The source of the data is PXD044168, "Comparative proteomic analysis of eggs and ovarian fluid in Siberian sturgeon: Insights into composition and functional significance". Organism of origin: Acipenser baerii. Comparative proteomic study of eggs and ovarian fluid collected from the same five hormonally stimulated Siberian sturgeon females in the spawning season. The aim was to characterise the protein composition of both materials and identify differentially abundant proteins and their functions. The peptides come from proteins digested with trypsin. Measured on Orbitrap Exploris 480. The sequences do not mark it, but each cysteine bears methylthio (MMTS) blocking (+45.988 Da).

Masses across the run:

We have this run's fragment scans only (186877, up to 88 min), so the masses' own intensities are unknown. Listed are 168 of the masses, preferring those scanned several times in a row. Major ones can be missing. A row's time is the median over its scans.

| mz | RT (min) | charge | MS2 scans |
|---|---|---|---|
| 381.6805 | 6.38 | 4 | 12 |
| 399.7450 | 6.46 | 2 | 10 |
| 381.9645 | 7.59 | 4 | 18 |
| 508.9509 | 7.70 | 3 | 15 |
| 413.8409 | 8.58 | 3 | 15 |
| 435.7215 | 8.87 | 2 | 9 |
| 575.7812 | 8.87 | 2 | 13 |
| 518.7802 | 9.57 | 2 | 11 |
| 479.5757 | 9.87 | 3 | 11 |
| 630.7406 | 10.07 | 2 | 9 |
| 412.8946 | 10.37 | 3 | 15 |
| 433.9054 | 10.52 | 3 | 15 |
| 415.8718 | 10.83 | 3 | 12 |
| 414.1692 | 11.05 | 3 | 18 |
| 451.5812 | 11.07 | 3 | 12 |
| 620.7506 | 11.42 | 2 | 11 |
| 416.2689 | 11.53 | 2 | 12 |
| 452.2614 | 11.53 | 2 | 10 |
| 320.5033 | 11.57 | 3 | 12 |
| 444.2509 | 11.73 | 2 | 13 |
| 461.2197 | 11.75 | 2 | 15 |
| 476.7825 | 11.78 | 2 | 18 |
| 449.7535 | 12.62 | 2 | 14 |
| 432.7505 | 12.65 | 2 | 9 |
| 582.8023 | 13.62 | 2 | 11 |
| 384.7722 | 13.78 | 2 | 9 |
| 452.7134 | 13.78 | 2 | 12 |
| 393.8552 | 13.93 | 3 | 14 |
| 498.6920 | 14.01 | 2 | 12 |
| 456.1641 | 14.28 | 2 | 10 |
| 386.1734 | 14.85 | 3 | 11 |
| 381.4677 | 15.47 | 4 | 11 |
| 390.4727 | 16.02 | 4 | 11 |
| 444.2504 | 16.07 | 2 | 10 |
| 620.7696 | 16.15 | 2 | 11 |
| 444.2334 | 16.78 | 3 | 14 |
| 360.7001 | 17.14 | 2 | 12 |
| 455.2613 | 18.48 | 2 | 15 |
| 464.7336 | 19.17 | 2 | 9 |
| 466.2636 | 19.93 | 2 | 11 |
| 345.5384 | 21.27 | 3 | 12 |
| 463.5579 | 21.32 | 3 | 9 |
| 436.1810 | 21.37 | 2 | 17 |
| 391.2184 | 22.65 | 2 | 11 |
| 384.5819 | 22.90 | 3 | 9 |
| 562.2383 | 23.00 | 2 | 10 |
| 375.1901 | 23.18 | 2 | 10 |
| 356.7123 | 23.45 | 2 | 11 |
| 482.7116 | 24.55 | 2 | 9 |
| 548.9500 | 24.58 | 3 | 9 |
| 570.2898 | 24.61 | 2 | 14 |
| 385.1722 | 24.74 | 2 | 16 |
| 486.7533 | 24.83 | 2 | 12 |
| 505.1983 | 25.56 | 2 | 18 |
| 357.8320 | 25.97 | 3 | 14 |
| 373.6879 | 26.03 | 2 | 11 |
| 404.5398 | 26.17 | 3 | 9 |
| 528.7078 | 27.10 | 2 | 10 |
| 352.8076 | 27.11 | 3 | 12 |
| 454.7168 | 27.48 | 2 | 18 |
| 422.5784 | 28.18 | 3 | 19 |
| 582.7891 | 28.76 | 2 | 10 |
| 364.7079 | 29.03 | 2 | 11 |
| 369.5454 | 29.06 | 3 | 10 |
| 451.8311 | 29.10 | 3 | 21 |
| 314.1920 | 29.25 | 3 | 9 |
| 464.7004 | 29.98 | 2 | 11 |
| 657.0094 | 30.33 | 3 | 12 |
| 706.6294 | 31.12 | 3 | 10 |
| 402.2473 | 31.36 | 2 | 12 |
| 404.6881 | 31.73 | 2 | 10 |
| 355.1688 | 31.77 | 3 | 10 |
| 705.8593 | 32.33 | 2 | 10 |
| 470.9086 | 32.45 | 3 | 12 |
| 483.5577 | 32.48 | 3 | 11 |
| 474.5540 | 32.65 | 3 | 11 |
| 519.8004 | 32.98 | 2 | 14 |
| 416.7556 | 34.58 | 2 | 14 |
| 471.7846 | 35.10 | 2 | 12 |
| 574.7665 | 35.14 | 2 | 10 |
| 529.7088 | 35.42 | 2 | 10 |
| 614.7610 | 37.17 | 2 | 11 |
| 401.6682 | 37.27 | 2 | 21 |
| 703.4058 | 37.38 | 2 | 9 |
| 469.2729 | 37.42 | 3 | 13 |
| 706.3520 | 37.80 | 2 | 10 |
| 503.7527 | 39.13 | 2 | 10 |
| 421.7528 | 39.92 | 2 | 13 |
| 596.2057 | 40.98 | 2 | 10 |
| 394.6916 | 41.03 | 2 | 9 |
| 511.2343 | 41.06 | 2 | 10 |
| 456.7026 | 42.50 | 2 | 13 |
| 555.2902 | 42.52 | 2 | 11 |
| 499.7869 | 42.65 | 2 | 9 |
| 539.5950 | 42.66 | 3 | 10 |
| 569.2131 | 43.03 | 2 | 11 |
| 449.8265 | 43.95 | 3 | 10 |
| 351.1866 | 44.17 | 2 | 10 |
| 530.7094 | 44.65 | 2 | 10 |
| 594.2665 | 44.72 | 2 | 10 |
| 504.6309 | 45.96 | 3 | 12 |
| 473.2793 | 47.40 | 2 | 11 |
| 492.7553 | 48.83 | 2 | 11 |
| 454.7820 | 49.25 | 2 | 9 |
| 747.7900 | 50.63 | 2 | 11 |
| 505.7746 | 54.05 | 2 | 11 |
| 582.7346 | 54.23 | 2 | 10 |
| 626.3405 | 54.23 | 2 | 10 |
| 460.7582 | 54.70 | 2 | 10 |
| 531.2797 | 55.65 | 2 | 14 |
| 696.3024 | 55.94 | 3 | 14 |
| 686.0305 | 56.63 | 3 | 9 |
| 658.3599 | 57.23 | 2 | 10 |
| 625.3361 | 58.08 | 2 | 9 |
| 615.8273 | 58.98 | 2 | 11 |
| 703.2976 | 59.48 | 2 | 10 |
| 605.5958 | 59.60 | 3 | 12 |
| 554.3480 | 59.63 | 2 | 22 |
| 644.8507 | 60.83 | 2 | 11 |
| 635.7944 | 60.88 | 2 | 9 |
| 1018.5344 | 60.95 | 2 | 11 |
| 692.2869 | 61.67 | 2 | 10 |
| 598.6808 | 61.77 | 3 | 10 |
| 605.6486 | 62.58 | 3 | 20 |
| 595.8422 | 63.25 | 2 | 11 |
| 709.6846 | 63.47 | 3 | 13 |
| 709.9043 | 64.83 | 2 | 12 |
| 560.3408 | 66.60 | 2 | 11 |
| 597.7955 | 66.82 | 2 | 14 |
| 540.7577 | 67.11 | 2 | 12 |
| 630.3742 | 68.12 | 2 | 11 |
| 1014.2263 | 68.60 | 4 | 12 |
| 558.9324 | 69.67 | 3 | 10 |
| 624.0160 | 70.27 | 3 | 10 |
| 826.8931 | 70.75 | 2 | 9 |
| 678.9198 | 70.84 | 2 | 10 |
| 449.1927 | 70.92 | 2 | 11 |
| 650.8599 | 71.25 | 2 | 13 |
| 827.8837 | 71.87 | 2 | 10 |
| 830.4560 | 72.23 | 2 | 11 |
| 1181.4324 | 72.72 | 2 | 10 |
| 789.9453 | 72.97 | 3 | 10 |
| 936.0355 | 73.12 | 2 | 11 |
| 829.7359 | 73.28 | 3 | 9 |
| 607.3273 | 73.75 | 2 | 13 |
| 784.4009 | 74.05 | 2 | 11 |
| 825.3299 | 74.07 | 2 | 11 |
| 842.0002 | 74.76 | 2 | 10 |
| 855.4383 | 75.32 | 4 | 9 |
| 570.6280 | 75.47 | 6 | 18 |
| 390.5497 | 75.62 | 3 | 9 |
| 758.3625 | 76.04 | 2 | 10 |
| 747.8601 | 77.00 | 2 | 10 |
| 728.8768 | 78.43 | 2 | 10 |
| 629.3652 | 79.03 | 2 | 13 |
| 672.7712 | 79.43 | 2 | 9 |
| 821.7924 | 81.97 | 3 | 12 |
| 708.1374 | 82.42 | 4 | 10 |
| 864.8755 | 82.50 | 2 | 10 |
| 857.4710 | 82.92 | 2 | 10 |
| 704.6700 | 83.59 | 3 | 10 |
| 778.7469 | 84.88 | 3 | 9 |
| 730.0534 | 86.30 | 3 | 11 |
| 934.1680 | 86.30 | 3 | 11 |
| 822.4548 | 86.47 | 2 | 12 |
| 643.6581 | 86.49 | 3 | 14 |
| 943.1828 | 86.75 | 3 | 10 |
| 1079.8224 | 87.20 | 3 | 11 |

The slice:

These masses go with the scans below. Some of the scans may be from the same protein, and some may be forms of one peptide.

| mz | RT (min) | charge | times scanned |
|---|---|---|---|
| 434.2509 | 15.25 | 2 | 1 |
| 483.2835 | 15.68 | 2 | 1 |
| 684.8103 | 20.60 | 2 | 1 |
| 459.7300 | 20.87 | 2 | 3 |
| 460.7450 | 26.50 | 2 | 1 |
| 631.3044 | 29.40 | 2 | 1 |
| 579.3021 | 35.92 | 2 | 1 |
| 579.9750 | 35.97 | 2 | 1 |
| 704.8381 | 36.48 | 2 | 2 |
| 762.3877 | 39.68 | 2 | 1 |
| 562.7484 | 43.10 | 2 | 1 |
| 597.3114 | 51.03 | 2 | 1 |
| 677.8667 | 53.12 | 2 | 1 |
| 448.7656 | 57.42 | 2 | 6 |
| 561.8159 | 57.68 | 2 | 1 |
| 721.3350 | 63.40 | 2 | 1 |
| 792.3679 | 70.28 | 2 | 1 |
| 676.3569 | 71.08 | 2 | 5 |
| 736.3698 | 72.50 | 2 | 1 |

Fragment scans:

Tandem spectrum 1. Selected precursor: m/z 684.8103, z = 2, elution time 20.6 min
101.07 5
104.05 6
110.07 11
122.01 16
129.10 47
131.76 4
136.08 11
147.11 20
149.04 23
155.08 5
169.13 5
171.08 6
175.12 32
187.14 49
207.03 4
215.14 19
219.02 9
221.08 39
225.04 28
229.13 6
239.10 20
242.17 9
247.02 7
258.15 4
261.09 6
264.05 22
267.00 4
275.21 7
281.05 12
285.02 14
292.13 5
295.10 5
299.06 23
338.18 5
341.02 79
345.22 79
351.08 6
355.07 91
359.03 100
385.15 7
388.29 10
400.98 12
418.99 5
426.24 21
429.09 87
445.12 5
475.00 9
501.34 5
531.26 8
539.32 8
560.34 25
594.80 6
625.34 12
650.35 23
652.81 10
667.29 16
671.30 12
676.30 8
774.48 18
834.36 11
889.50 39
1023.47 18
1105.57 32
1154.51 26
Candidate: CNSEDTIGDLKK
Confidence: 0.99
Alternatives: n/a
Assignments: y1 at 147.11, y2 at 275.21, y3 at 388.29, y5 at 560.34, y7 at 774.48, y8 at 889.50, y10 at 1105.57, b2 at 264.05, b3 at 351.08, y1-H2O at 129.10, b2-NH3 at 247.02, a1 at 122.01, parent-NH3^2+ at 676.30

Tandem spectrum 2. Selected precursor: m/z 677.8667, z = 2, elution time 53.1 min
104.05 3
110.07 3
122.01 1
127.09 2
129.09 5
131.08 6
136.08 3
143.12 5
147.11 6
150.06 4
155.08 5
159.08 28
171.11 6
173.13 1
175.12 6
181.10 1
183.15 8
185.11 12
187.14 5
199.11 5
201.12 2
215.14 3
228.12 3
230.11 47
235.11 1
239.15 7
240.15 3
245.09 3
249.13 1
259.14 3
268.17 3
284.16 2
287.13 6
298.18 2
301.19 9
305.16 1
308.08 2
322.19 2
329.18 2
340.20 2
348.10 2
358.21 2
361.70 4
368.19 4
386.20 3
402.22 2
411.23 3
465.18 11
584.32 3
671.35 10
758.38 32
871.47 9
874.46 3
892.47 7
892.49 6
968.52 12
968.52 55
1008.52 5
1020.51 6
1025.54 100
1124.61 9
Candidate: TGAVGPISSVYFR at M+1
Confidence: 0.99
Alternatives: n/a
Assignments: y1 at 175.12, y2 at 322.19, y4 at 584.32, y5 at 671.35, y6 at 758.38, y7 at 871.47, y8 at 968.52, y9 at 1025.54, y10 at 1124.61, b2 at 159.08, b3 at 230.11, b4 at 329.18, b5 at 386.20, y2-NH3 at 305.16, y9-NH3 at 1008.52, b5-H2O at 368.19, a4 at 301.19, a5 at 358.21, int. GP-CO at 127.09, int. GP at 155.08, int. IS-CO at 173.13, int. IS at 201.12, int. GPI at 268.17, int. PIS at 298.18, Y immonium at 136.08

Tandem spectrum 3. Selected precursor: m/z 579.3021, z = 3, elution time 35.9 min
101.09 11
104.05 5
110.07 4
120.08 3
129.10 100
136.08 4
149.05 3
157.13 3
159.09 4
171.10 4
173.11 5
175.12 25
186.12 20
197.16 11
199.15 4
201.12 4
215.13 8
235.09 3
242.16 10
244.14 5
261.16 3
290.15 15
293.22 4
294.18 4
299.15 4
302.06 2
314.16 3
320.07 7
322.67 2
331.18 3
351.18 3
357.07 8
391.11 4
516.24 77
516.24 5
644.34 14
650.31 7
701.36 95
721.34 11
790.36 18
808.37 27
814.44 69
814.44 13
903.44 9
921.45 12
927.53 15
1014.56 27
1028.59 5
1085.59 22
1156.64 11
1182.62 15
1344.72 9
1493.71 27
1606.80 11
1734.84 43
Candidate: KLCSTAASILGKPEDR at M+1
Confidence: 0.99
Alternatives: n/a
Assignments: y1 at 175.12, y2 at 290.15, y4 at 516.24, y5 at 644.34, y5^2+ at 322.67, y6 at 701.36, y6^2+ at 351.18, y7 at 814.44, y8 at 927.53, y9 at 1014.56, y10 at 1085.59, y11 at 1156.64, y13 at 1344.72, y14 at 1493.71, y15 at 1606.80, b6 at 650.31, b7 at 721.34, b8 at 808.37, b9 at 921.45, y5-NH3^2+ at 314.16, b8-H2O at 790.36, b9-H2O at 903.44, int. GK at 186.12, int. SI at 201.12

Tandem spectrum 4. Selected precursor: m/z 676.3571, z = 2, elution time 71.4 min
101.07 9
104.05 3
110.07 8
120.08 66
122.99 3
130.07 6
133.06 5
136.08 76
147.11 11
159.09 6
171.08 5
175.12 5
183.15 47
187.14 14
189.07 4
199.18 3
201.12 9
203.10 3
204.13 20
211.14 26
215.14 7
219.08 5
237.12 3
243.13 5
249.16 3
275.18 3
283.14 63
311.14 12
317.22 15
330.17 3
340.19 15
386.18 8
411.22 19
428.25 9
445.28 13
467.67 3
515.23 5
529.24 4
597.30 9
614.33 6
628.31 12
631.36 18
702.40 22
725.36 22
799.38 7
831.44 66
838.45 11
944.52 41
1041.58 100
Candidate: FYPLEAWQIGK
Confidence: 0.99
Alternatives: n/a
Assignments: y2 at 204.13, y3 at 317.22, y4 at 445.28, y5 at 631.36, y6 at 702.40, y7 at 831.44, y8 at 944.52, y9 at 1041.58, b2 at 311.14, y4-NH3 at 428.25, y5-NH3 at 614.33, a2 at 283.14, int. PL-CO at 183.15, int. PL at 211.14, int. LE-CO at 215.14, int. LE at 243.13, int. PLE at 340.19, int. AWQ at 386.18, int. PLEA at 411.22, int. PLEAW at 597.30, int. PLEAWQ at 725.36, Q immonium at 101.07, F immonium at 120.08, Y immonium at 136.08, W immonium at 159.09

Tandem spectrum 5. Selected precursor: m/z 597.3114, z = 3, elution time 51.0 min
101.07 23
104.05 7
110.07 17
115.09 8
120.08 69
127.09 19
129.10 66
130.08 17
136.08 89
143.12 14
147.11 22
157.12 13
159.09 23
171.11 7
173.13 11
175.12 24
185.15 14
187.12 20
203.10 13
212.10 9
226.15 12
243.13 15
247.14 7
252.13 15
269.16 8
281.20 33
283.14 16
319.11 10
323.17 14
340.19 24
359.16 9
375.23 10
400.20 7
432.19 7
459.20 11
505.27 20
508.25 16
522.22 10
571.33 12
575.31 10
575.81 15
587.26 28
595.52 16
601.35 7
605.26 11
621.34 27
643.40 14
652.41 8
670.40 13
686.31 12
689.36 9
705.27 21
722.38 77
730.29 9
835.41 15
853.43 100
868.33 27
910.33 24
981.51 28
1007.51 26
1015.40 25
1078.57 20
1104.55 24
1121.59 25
Candidate: unassigned

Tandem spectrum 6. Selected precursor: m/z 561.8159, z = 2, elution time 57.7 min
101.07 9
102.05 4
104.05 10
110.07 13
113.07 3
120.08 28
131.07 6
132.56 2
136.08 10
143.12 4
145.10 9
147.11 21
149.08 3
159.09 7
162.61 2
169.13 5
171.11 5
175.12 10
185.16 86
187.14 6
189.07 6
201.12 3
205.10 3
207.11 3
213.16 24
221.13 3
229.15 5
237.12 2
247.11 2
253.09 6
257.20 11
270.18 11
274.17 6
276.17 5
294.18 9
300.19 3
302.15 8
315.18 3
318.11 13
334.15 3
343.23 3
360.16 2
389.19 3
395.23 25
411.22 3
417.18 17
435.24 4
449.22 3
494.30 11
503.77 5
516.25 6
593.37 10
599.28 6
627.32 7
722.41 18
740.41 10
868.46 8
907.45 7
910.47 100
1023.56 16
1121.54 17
Candidate: VLGMEVVTFK
Confidence: 0.99
Alternatives: n/a
Assignments: y2 at 294.18, y3 at 395.23, y4 at 494.30, y5 at 593.37, y6 at 722.41, y8 at 910.47, y9 at 1023.56, b2 at 213.16, b3 at 270.18, y9-NH3^2+ at 503.77, a2 at 185.16, int. LG-CO at 143.12, int. LG at 171.11, int. GM at 189.07, int. VT at 201.12, int. VVT at 300.19, int. GME at 318.11, int. MEV at 360.16, int. GMEV at 417.18, M immonium at 104.05, F immonium at 120.08

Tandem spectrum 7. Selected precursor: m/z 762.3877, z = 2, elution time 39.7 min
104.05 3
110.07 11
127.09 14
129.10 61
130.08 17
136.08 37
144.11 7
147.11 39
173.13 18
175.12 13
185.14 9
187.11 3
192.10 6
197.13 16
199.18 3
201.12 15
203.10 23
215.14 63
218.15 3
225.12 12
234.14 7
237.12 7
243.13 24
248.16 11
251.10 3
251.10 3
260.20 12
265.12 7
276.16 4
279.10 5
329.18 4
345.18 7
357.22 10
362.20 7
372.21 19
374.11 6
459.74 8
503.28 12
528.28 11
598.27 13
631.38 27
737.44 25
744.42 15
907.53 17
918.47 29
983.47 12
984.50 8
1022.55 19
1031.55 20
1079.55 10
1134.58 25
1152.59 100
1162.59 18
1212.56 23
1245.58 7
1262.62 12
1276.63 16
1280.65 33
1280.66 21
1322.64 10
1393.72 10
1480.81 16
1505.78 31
Candidate: ELEEDYIKNELK at M+1
Confidence: 0.99
Alternatives: n/a
Assignments: y1 at 147.11, y2 at 260.20, y4 at 503.28, y5 at 631.38, y7 at 907.53, y8 at 1022.55, y10 at 1280.65, y11 at 1393.72, b2 at 243.13, y10-H2O at 1262.62, b2-H2O at 225.12, b10-H2O at 1245.58, a2 at 215.14, Y immonium at 136.08

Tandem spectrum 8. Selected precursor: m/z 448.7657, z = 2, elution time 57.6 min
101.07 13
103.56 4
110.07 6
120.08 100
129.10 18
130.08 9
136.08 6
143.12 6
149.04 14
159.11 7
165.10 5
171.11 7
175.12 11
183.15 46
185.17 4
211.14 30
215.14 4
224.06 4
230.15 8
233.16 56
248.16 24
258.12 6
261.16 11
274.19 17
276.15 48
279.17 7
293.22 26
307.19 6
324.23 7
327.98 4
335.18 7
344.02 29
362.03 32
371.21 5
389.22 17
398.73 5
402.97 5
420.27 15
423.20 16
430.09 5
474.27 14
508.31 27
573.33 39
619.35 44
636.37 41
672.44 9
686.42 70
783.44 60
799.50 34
Candidate: LFQFLTK
Confidence: 0.90
Alternatives: n/a
Assignments: y2 at 248.16, y4 at 508.31, y5 at 636.37, y6 at 783.44, b2 at 261.16, b3 at 389.22, y1-H2O at 129.10, y2-H2O at 230.15, y5-NH3 at 619.35, a2 at 233.16, int. FQF at 423.20, Q immonium at 101.07, F immonium at 120.08

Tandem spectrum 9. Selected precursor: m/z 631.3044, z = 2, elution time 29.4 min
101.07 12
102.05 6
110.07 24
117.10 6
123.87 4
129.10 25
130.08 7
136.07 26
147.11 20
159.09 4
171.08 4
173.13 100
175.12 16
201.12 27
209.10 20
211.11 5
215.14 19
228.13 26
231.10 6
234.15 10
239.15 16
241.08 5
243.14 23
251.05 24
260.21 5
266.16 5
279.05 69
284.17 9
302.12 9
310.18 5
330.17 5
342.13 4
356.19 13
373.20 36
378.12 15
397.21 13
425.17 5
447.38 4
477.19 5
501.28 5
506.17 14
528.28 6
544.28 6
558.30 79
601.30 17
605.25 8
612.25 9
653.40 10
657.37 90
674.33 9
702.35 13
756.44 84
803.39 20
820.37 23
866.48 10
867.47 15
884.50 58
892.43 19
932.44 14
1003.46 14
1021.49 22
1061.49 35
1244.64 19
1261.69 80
Candidate: SIEETTGFYSK
Confidence: 0.99
Alternatives: n/a
Assignments: y1 at 147.11, y2 at 234.15, y3 at 397.21, y4 at 544.28, y5 at 601.30, y6 at 702.35, y7 at 803.39, y8 at 932.44, y9 at 1061.49, b2 at 201.12, y1-H2O at 129.10, a2 at 173.13
Apparently also in the isolation window: CEVQVVGQPTR (2+, m/z 631.31): y1 at 175.12, b2 at 279.05, b3 at 378.12, y4 at 501.28, b4 at 506.17, y5 at 558.30, b5 at 605.25, y6 at 657.37, y7 at 756.44, y8 at 884.50

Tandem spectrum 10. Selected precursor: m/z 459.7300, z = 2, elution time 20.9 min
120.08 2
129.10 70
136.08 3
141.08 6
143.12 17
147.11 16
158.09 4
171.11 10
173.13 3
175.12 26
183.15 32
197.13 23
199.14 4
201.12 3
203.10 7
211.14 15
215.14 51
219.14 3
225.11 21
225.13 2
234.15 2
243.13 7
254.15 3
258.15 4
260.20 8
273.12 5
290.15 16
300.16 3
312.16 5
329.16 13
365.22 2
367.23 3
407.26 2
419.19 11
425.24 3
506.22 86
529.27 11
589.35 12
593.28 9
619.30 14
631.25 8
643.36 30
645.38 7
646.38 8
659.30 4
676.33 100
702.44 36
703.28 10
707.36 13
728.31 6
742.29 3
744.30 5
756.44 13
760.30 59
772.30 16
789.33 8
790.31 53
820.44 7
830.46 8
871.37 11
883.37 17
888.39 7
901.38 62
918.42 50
Candidate: ELGLSEDR
Confidence: 0.99
Alternatives: n/a
Assignments: y1 at 175.12, y2 at 290.15, y3 at 419.19, y4 at 506.22, y5 at 619.30, y6 at 676.33, b2 at 243.13, b3 at 300.16, y1-NH3 at 158.09, y2-NH3 at 273.12, y6-NH3 at 659.30, a2 at 215.14

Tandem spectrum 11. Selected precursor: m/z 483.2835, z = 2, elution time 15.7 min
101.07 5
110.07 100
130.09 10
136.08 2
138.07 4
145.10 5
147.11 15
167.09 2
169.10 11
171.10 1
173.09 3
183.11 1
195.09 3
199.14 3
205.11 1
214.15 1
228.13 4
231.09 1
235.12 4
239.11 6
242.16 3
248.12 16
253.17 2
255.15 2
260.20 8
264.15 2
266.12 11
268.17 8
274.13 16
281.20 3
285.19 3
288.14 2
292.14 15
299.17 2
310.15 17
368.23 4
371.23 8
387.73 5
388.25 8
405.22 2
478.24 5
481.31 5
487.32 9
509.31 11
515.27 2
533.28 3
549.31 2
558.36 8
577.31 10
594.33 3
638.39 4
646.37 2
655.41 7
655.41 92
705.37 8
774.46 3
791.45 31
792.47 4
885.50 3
Candidate: MFKGLQIK at M+1
Confidence: 0.45
Alternatives: n/a
Assignments: y1 at 147.11, y2 at 260.20, y3 at 388.25, y5 at 558.36, b5 at 577.31, b6 at 705.37, y1-NH3 at 130.09, y3-NH3 at 371.23, Q immonium at 101.07

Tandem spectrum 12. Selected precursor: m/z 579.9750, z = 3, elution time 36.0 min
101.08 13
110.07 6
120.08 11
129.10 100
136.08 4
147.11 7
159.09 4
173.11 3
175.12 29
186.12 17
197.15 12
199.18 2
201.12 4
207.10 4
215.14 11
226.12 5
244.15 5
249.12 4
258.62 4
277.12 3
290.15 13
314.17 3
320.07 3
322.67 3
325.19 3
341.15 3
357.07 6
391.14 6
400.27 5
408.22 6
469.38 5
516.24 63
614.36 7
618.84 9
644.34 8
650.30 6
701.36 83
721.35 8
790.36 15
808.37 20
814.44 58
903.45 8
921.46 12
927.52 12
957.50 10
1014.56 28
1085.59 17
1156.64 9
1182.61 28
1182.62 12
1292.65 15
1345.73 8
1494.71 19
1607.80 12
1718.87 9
Candidate: KLCSTAASILGKPEDR at M+3
Confidence: 0.90
Alternatives: n/a
Assignments: y1 at 175.12, y2 at 290.15, y4 at 516.24, y4^2+ at 258.62, y5 at 644.34, y5^2+ at 322.67, y6 at 701.36, y7 at 814.44, y8 at 927.52, y9 at 1014.56, y10 at 1085.59, y11 at 1156.64, b6 at 650.30, b7 at 721.35, b8 at 808.37, b9 at 921.46, b8-H2O at 790.36, b9-H2O at 903.45, int. GK at 186.12, int. SI at 201.12

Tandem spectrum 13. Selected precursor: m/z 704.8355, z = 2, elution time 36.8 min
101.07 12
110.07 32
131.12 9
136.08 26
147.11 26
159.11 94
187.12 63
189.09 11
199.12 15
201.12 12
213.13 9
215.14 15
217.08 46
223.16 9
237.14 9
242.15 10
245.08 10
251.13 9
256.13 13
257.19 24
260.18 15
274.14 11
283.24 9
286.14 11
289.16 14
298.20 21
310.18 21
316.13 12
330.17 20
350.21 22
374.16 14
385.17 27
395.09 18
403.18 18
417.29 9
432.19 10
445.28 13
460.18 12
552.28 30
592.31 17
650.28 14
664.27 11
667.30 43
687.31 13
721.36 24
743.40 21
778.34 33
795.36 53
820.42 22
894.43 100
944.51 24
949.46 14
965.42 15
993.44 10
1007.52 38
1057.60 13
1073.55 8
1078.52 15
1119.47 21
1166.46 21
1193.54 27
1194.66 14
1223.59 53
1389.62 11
Candidate: LTDEEVESMNLK at M+1
Confidence: 0.90
Alternatives: n/a
Assignments: y1 at 147.11, y5 at 592.31, y6 at 721.36, y7 at 820.42, y8 at 949.46, y9 at 1078.52, y10 at 1193.54, b2 at 215.14, b3 at 330.17

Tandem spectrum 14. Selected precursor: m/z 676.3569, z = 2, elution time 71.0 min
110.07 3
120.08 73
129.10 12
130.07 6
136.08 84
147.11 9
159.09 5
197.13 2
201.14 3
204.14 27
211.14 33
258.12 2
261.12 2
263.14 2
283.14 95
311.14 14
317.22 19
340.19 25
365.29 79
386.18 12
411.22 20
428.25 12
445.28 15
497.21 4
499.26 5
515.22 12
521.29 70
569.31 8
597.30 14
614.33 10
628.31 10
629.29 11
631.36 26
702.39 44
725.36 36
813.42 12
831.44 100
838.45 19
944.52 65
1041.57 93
Same precursor as scan 4 and at about the same time. Shared peaks include that scan's y2, y3, y4, y5, y6, y7, y8 and y9.
Candidate: FYPLEAWQIGK
Confidence: 0.99
Alternatives: n/a
Assignments: y1 at 147.11, y2 at 204.14, y3 at 317.22, y4 at 445.28, y5 at 631.36, y6 at 702.39, y7 at 831.44, y8 at 944.52, y9 at 1041.57, y9^2+ at 521.29, b2 at 311.14, y4-NH3 at 428.25, y5-NH3 at 614.33, y7-H2O at 813.42, a2 at 283.14, int. PL at 211.14, int. AW at 258.12, int. YP at 261.12, int. PLE at 340.19, int. AWQ at 386.18, int. PLEA at 411.22, int. AWQI at 499.26, int. EAWQ at 515.22, int. PLEAW at 597.30, int. PLEAWQ at 725.36, F immonium at 120.08, Y immonium at 136.08, W immonium at 159.09

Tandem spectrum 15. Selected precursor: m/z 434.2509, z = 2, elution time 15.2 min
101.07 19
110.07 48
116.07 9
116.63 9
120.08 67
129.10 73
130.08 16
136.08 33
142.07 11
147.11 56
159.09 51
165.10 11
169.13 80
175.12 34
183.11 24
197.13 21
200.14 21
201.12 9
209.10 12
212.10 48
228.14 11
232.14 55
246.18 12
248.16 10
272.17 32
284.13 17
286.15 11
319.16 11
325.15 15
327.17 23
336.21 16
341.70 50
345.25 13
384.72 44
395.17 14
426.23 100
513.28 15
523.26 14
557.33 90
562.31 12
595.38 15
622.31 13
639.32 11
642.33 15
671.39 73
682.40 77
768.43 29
Candidate: VPNPDVVK
Confidence: 0.99
Alternatives: n/a
Assignments: y1 at 147.11, y2 at 246.18, y3 at 345.25, y5 at 557.33, y7 at 768.43, y7^2+ at 384.72, b2 at 197.13, b5 at 523.26, b6 at 622.31, y1-H2O at 129.10, a2 at 169.13

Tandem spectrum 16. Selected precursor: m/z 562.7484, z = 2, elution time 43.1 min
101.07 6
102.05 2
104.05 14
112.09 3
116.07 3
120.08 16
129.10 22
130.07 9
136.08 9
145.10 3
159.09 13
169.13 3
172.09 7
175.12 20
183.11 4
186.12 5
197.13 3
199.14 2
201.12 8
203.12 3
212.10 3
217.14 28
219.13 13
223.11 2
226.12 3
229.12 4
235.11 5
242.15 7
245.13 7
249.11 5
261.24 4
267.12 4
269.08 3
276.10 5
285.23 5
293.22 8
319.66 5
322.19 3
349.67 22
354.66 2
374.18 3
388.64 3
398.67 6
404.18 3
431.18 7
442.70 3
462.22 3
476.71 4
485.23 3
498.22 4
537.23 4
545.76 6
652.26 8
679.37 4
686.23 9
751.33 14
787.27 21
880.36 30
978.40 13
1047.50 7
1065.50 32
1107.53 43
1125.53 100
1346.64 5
Candidate: MIEVVCNDR
Confidence: 0.98
Alternatives: n/a
Assignments: y1 at 175.12, y3 at 404.18, y5 at 652.26, y6 at 751.33, y7 at 880.36, b2 at 245.13, b3 at 374.18, a2 at 217.14, M immonium at 104.05, R-NH3 immonium at 112.09

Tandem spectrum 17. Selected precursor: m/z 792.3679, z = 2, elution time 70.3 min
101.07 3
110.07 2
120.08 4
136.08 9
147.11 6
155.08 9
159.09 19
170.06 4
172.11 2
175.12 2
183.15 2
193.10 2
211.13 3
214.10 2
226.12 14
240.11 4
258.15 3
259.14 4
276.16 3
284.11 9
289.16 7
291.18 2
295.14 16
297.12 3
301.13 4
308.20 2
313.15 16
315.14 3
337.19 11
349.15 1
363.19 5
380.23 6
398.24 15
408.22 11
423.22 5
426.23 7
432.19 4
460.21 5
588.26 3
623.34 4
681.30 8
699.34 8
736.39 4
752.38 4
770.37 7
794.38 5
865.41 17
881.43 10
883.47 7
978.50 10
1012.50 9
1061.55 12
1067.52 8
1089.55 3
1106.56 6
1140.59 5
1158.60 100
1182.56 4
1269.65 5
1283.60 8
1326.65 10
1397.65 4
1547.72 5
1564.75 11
Candidate: WNTDSVEEFLSEK
Confidence: 0.99
Alternatives: n/a
Assignments: y1 at 147.11, y2 at 276.16, y3 at 363.19, y5 at 623.34, y6 at 752.38, y7 at 881.43, y9 at 1067.52, y10 at 1182.56, y11 at 1283.60, y12 at 1397.65, b2 at 301.13, y2-H2O at 258.15, b2-NH3 at 284.11, F immonium at 120.08, W immonium at 159.09
Apparently also in the isolation window: QQGYQIAIYNDNR (2+, m/z 791.88): y1 at 175.12, y2 at 289.16, y5 at 681.30, y6 at 794.38, y7 at 865.41, y8 at 978.50, y9 at 1106.56, y11 at 1326.65

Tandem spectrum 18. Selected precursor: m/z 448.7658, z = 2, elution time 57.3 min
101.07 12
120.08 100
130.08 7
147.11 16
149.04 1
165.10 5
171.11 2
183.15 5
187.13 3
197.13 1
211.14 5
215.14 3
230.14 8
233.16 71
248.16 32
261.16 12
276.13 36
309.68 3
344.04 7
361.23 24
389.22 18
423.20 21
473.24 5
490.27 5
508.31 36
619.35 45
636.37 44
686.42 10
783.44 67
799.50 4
The same precursor as scan 8 and at about the same time. Shared peaks include that scan's b2, b3, y2, y4, y5 and y6.
Candidate: LFQFLTK
Confidence: 0.98
Alternatives: n/a
Assignments: y1 at 147.11, y2 at 248.16, y4 at 508.31, y5 at 636.37, y6 at 783.44, b2 at 261.16, b3 at 389.22, y5-NH3 at 619.35, y5-H2O^2+ at 309.68, a2 at 233.16, int. LT-H2O at 197.13, int. LT at 215.14, int. FQ at 276.13, int. FQF at 423.20, Q immonium at 101.07, F immonium at 120.08

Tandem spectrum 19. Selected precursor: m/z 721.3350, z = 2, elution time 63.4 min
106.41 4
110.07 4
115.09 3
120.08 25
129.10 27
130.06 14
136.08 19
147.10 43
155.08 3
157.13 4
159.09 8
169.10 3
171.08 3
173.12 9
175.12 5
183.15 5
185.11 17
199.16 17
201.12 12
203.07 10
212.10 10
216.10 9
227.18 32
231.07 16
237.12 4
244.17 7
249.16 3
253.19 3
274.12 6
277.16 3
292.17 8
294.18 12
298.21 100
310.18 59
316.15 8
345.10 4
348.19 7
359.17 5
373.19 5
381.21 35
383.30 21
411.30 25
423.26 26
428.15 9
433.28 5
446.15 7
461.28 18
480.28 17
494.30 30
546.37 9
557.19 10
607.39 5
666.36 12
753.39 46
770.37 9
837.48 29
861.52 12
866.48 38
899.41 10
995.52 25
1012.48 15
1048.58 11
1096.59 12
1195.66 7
Candidate: DDNTEISWVSFK at M+1
Confidence: 0.99
Alternatives: n/a
Assignments: y2 at 294.18, y3 at 381.21, y4 at 480.28, y5 at 666.36, y6 at 753.39, y7 at 866.48, y8 at 995.52, b3 at 345.10, b4 at 446.15, y2-NH3 at 277.16, b4-H2O at 428.15, b5-H2O at 557.19, a2 at 203.07, F immonium at 120.08, W immonium at 159.09

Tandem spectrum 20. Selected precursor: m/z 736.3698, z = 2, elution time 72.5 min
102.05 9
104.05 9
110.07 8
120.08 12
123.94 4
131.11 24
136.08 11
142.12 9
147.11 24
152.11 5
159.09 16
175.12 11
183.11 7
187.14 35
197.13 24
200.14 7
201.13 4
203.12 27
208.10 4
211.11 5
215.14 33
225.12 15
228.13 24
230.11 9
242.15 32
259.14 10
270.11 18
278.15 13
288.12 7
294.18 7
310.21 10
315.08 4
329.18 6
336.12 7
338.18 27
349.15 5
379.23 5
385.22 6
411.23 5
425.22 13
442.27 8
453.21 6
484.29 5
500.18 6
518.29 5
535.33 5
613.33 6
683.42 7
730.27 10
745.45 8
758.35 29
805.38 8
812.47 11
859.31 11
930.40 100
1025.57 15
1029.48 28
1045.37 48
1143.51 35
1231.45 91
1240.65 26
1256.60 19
Candidate: LTLNVGDGFEFMK at M+1
Confidence: 0.99
Alternatives: n/a
Assignments: y2 at 278.15, y3 at 425.22, y6 at 758.35, y8 at 930.40, y10 at 1143.51, y11 at 1256.60, b2 at 215.14, b4 at 442.27, b2-H2O at 197.13, b3-H2O at 310.21, a2 at 187.14, int. TLN at 329.18, E immonium at 102.05, M immonium at 104.05, F immonium at 120.08

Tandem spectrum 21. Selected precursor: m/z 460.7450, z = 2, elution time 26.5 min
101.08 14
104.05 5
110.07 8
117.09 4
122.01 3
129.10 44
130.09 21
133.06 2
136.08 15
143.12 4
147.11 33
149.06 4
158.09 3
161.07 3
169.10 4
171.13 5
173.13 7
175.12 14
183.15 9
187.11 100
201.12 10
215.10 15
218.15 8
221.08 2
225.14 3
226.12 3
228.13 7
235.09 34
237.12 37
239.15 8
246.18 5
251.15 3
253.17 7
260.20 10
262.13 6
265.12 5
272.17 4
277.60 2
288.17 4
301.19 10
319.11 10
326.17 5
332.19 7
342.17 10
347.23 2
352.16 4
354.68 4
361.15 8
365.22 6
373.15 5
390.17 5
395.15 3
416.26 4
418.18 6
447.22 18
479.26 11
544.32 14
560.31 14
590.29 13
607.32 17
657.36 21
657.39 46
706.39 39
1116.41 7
Candidate: DVVQNFAK
Confidence: 0.99
Alternatives: n/a
Assignments: y1 at 147.11, y2 at 218.15, y3 at 365.22, y4 at 479.26, y5 at 607.32, y6 at 706.39, b2 at 215.10, y1-H2O at 129.10, y1-NH3 at 130.09, y2-NH3 at 201.12, y5-NH3 at 590.29, a2 at 187.11, int. QNF at 390.17

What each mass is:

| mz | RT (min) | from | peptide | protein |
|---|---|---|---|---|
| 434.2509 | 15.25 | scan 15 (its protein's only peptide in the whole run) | VPNPDVVK | Zinc finger protein 711 (A0A444UX67) (rests on one peptide) |
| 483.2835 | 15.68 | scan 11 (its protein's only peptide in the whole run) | MFKGLQIK at M+1 (only a guess) | Selenoprotein F (A0A444U1X8), if the peptide is right (rests on one peptide) |
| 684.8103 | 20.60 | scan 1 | CNSEDTIGDLKK | UBL5 |
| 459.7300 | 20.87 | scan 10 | ELGLSEDR | ddt-a |
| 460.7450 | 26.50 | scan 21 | DVVQNFAK | COTL1 |
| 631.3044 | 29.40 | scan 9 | SIEETTGFYSK | Ras-related protein Rab-12 (A0A444ULA5) |
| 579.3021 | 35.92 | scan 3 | KLCSTAASILGKPEDR at M+1 | a variant or close relative of ddt-a |
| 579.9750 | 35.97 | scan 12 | KLCSTAASILGKPEDR at M+3 | a variant or close relative of ddt-a |
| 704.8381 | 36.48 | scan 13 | LTDEEVESMNLK at M+1 | Exosome complex component 10 (A0A444UYD4) |
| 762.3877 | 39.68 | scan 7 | ELEEDYIKNELK at M+1 | COTL1 |
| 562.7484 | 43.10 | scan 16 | MIEVVCNDR | UBL5 |
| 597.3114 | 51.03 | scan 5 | unassigned | - |
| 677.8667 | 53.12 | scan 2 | TGAVGPISSVYFR at M+1 | Ras-related protein Rab-12 (A0A444ULA5) |
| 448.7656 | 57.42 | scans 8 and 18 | LFQFLTK | ddt-a |
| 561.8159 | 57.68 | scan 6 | VLGMEVVTFK | Ras-related protein Rab-12 (A0A444ULA5) |
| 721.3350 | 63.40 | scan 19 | DDNTEISWVSFK at M+1 | COTL1 |
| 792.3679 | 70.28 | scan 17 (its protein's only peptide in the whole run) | WNTDSVEEFLSEK | Selenoprotein F (A0A444U1X8) (rests on one peptide) |
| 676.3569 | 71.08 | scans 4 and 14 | FYPLEAWQIGK | ddt-a |
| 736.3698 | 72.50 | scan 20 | LTLNVGDGFEFMK at M+1 | Exosome complex component 10 (A0A444UYD4) |

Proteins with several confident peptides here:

- Scans 1 and 16: 2 peptides of Ubiquitin-like protein 5 (UBL5, A0AAD8CNQ6, Acipenser oxyrinchus). These scans cover residues 1-9 and 18-29 of its 73 residues.
- Scans 2, 6 and 9: 3 peptides of Ras-related protein Rab-12 (EOD39_3823, A0A444ULA5, Acipenser ruthenus). These scans cover residues 1518-1538 and 1604-1616 of its 1637 residues.
- Scans 3, 4, 8, 10, 12, 14 and 18: 4 peptides of D-dopachrome decarboxylase (ddt-a, A0AAD8CT70, Acipenser oxyrinchus) or of its close relatives.
- Scans 7, 19 and 21: 3 peptides of Coactosin-like protein (COTL1, A0AAD8D425, Acipenser oxyrinchus). These scans cover residues 19-30, 103-110 and 119-130 of its 142 residues.
- Scans 13 and 20: 2 peptides of Exosome complex component 10 (EOD39_19341, A0A444UYD4, Acipenser ruthenus). These scans cover residues 1171-1183 and 1288-1299 of its 1348 residues.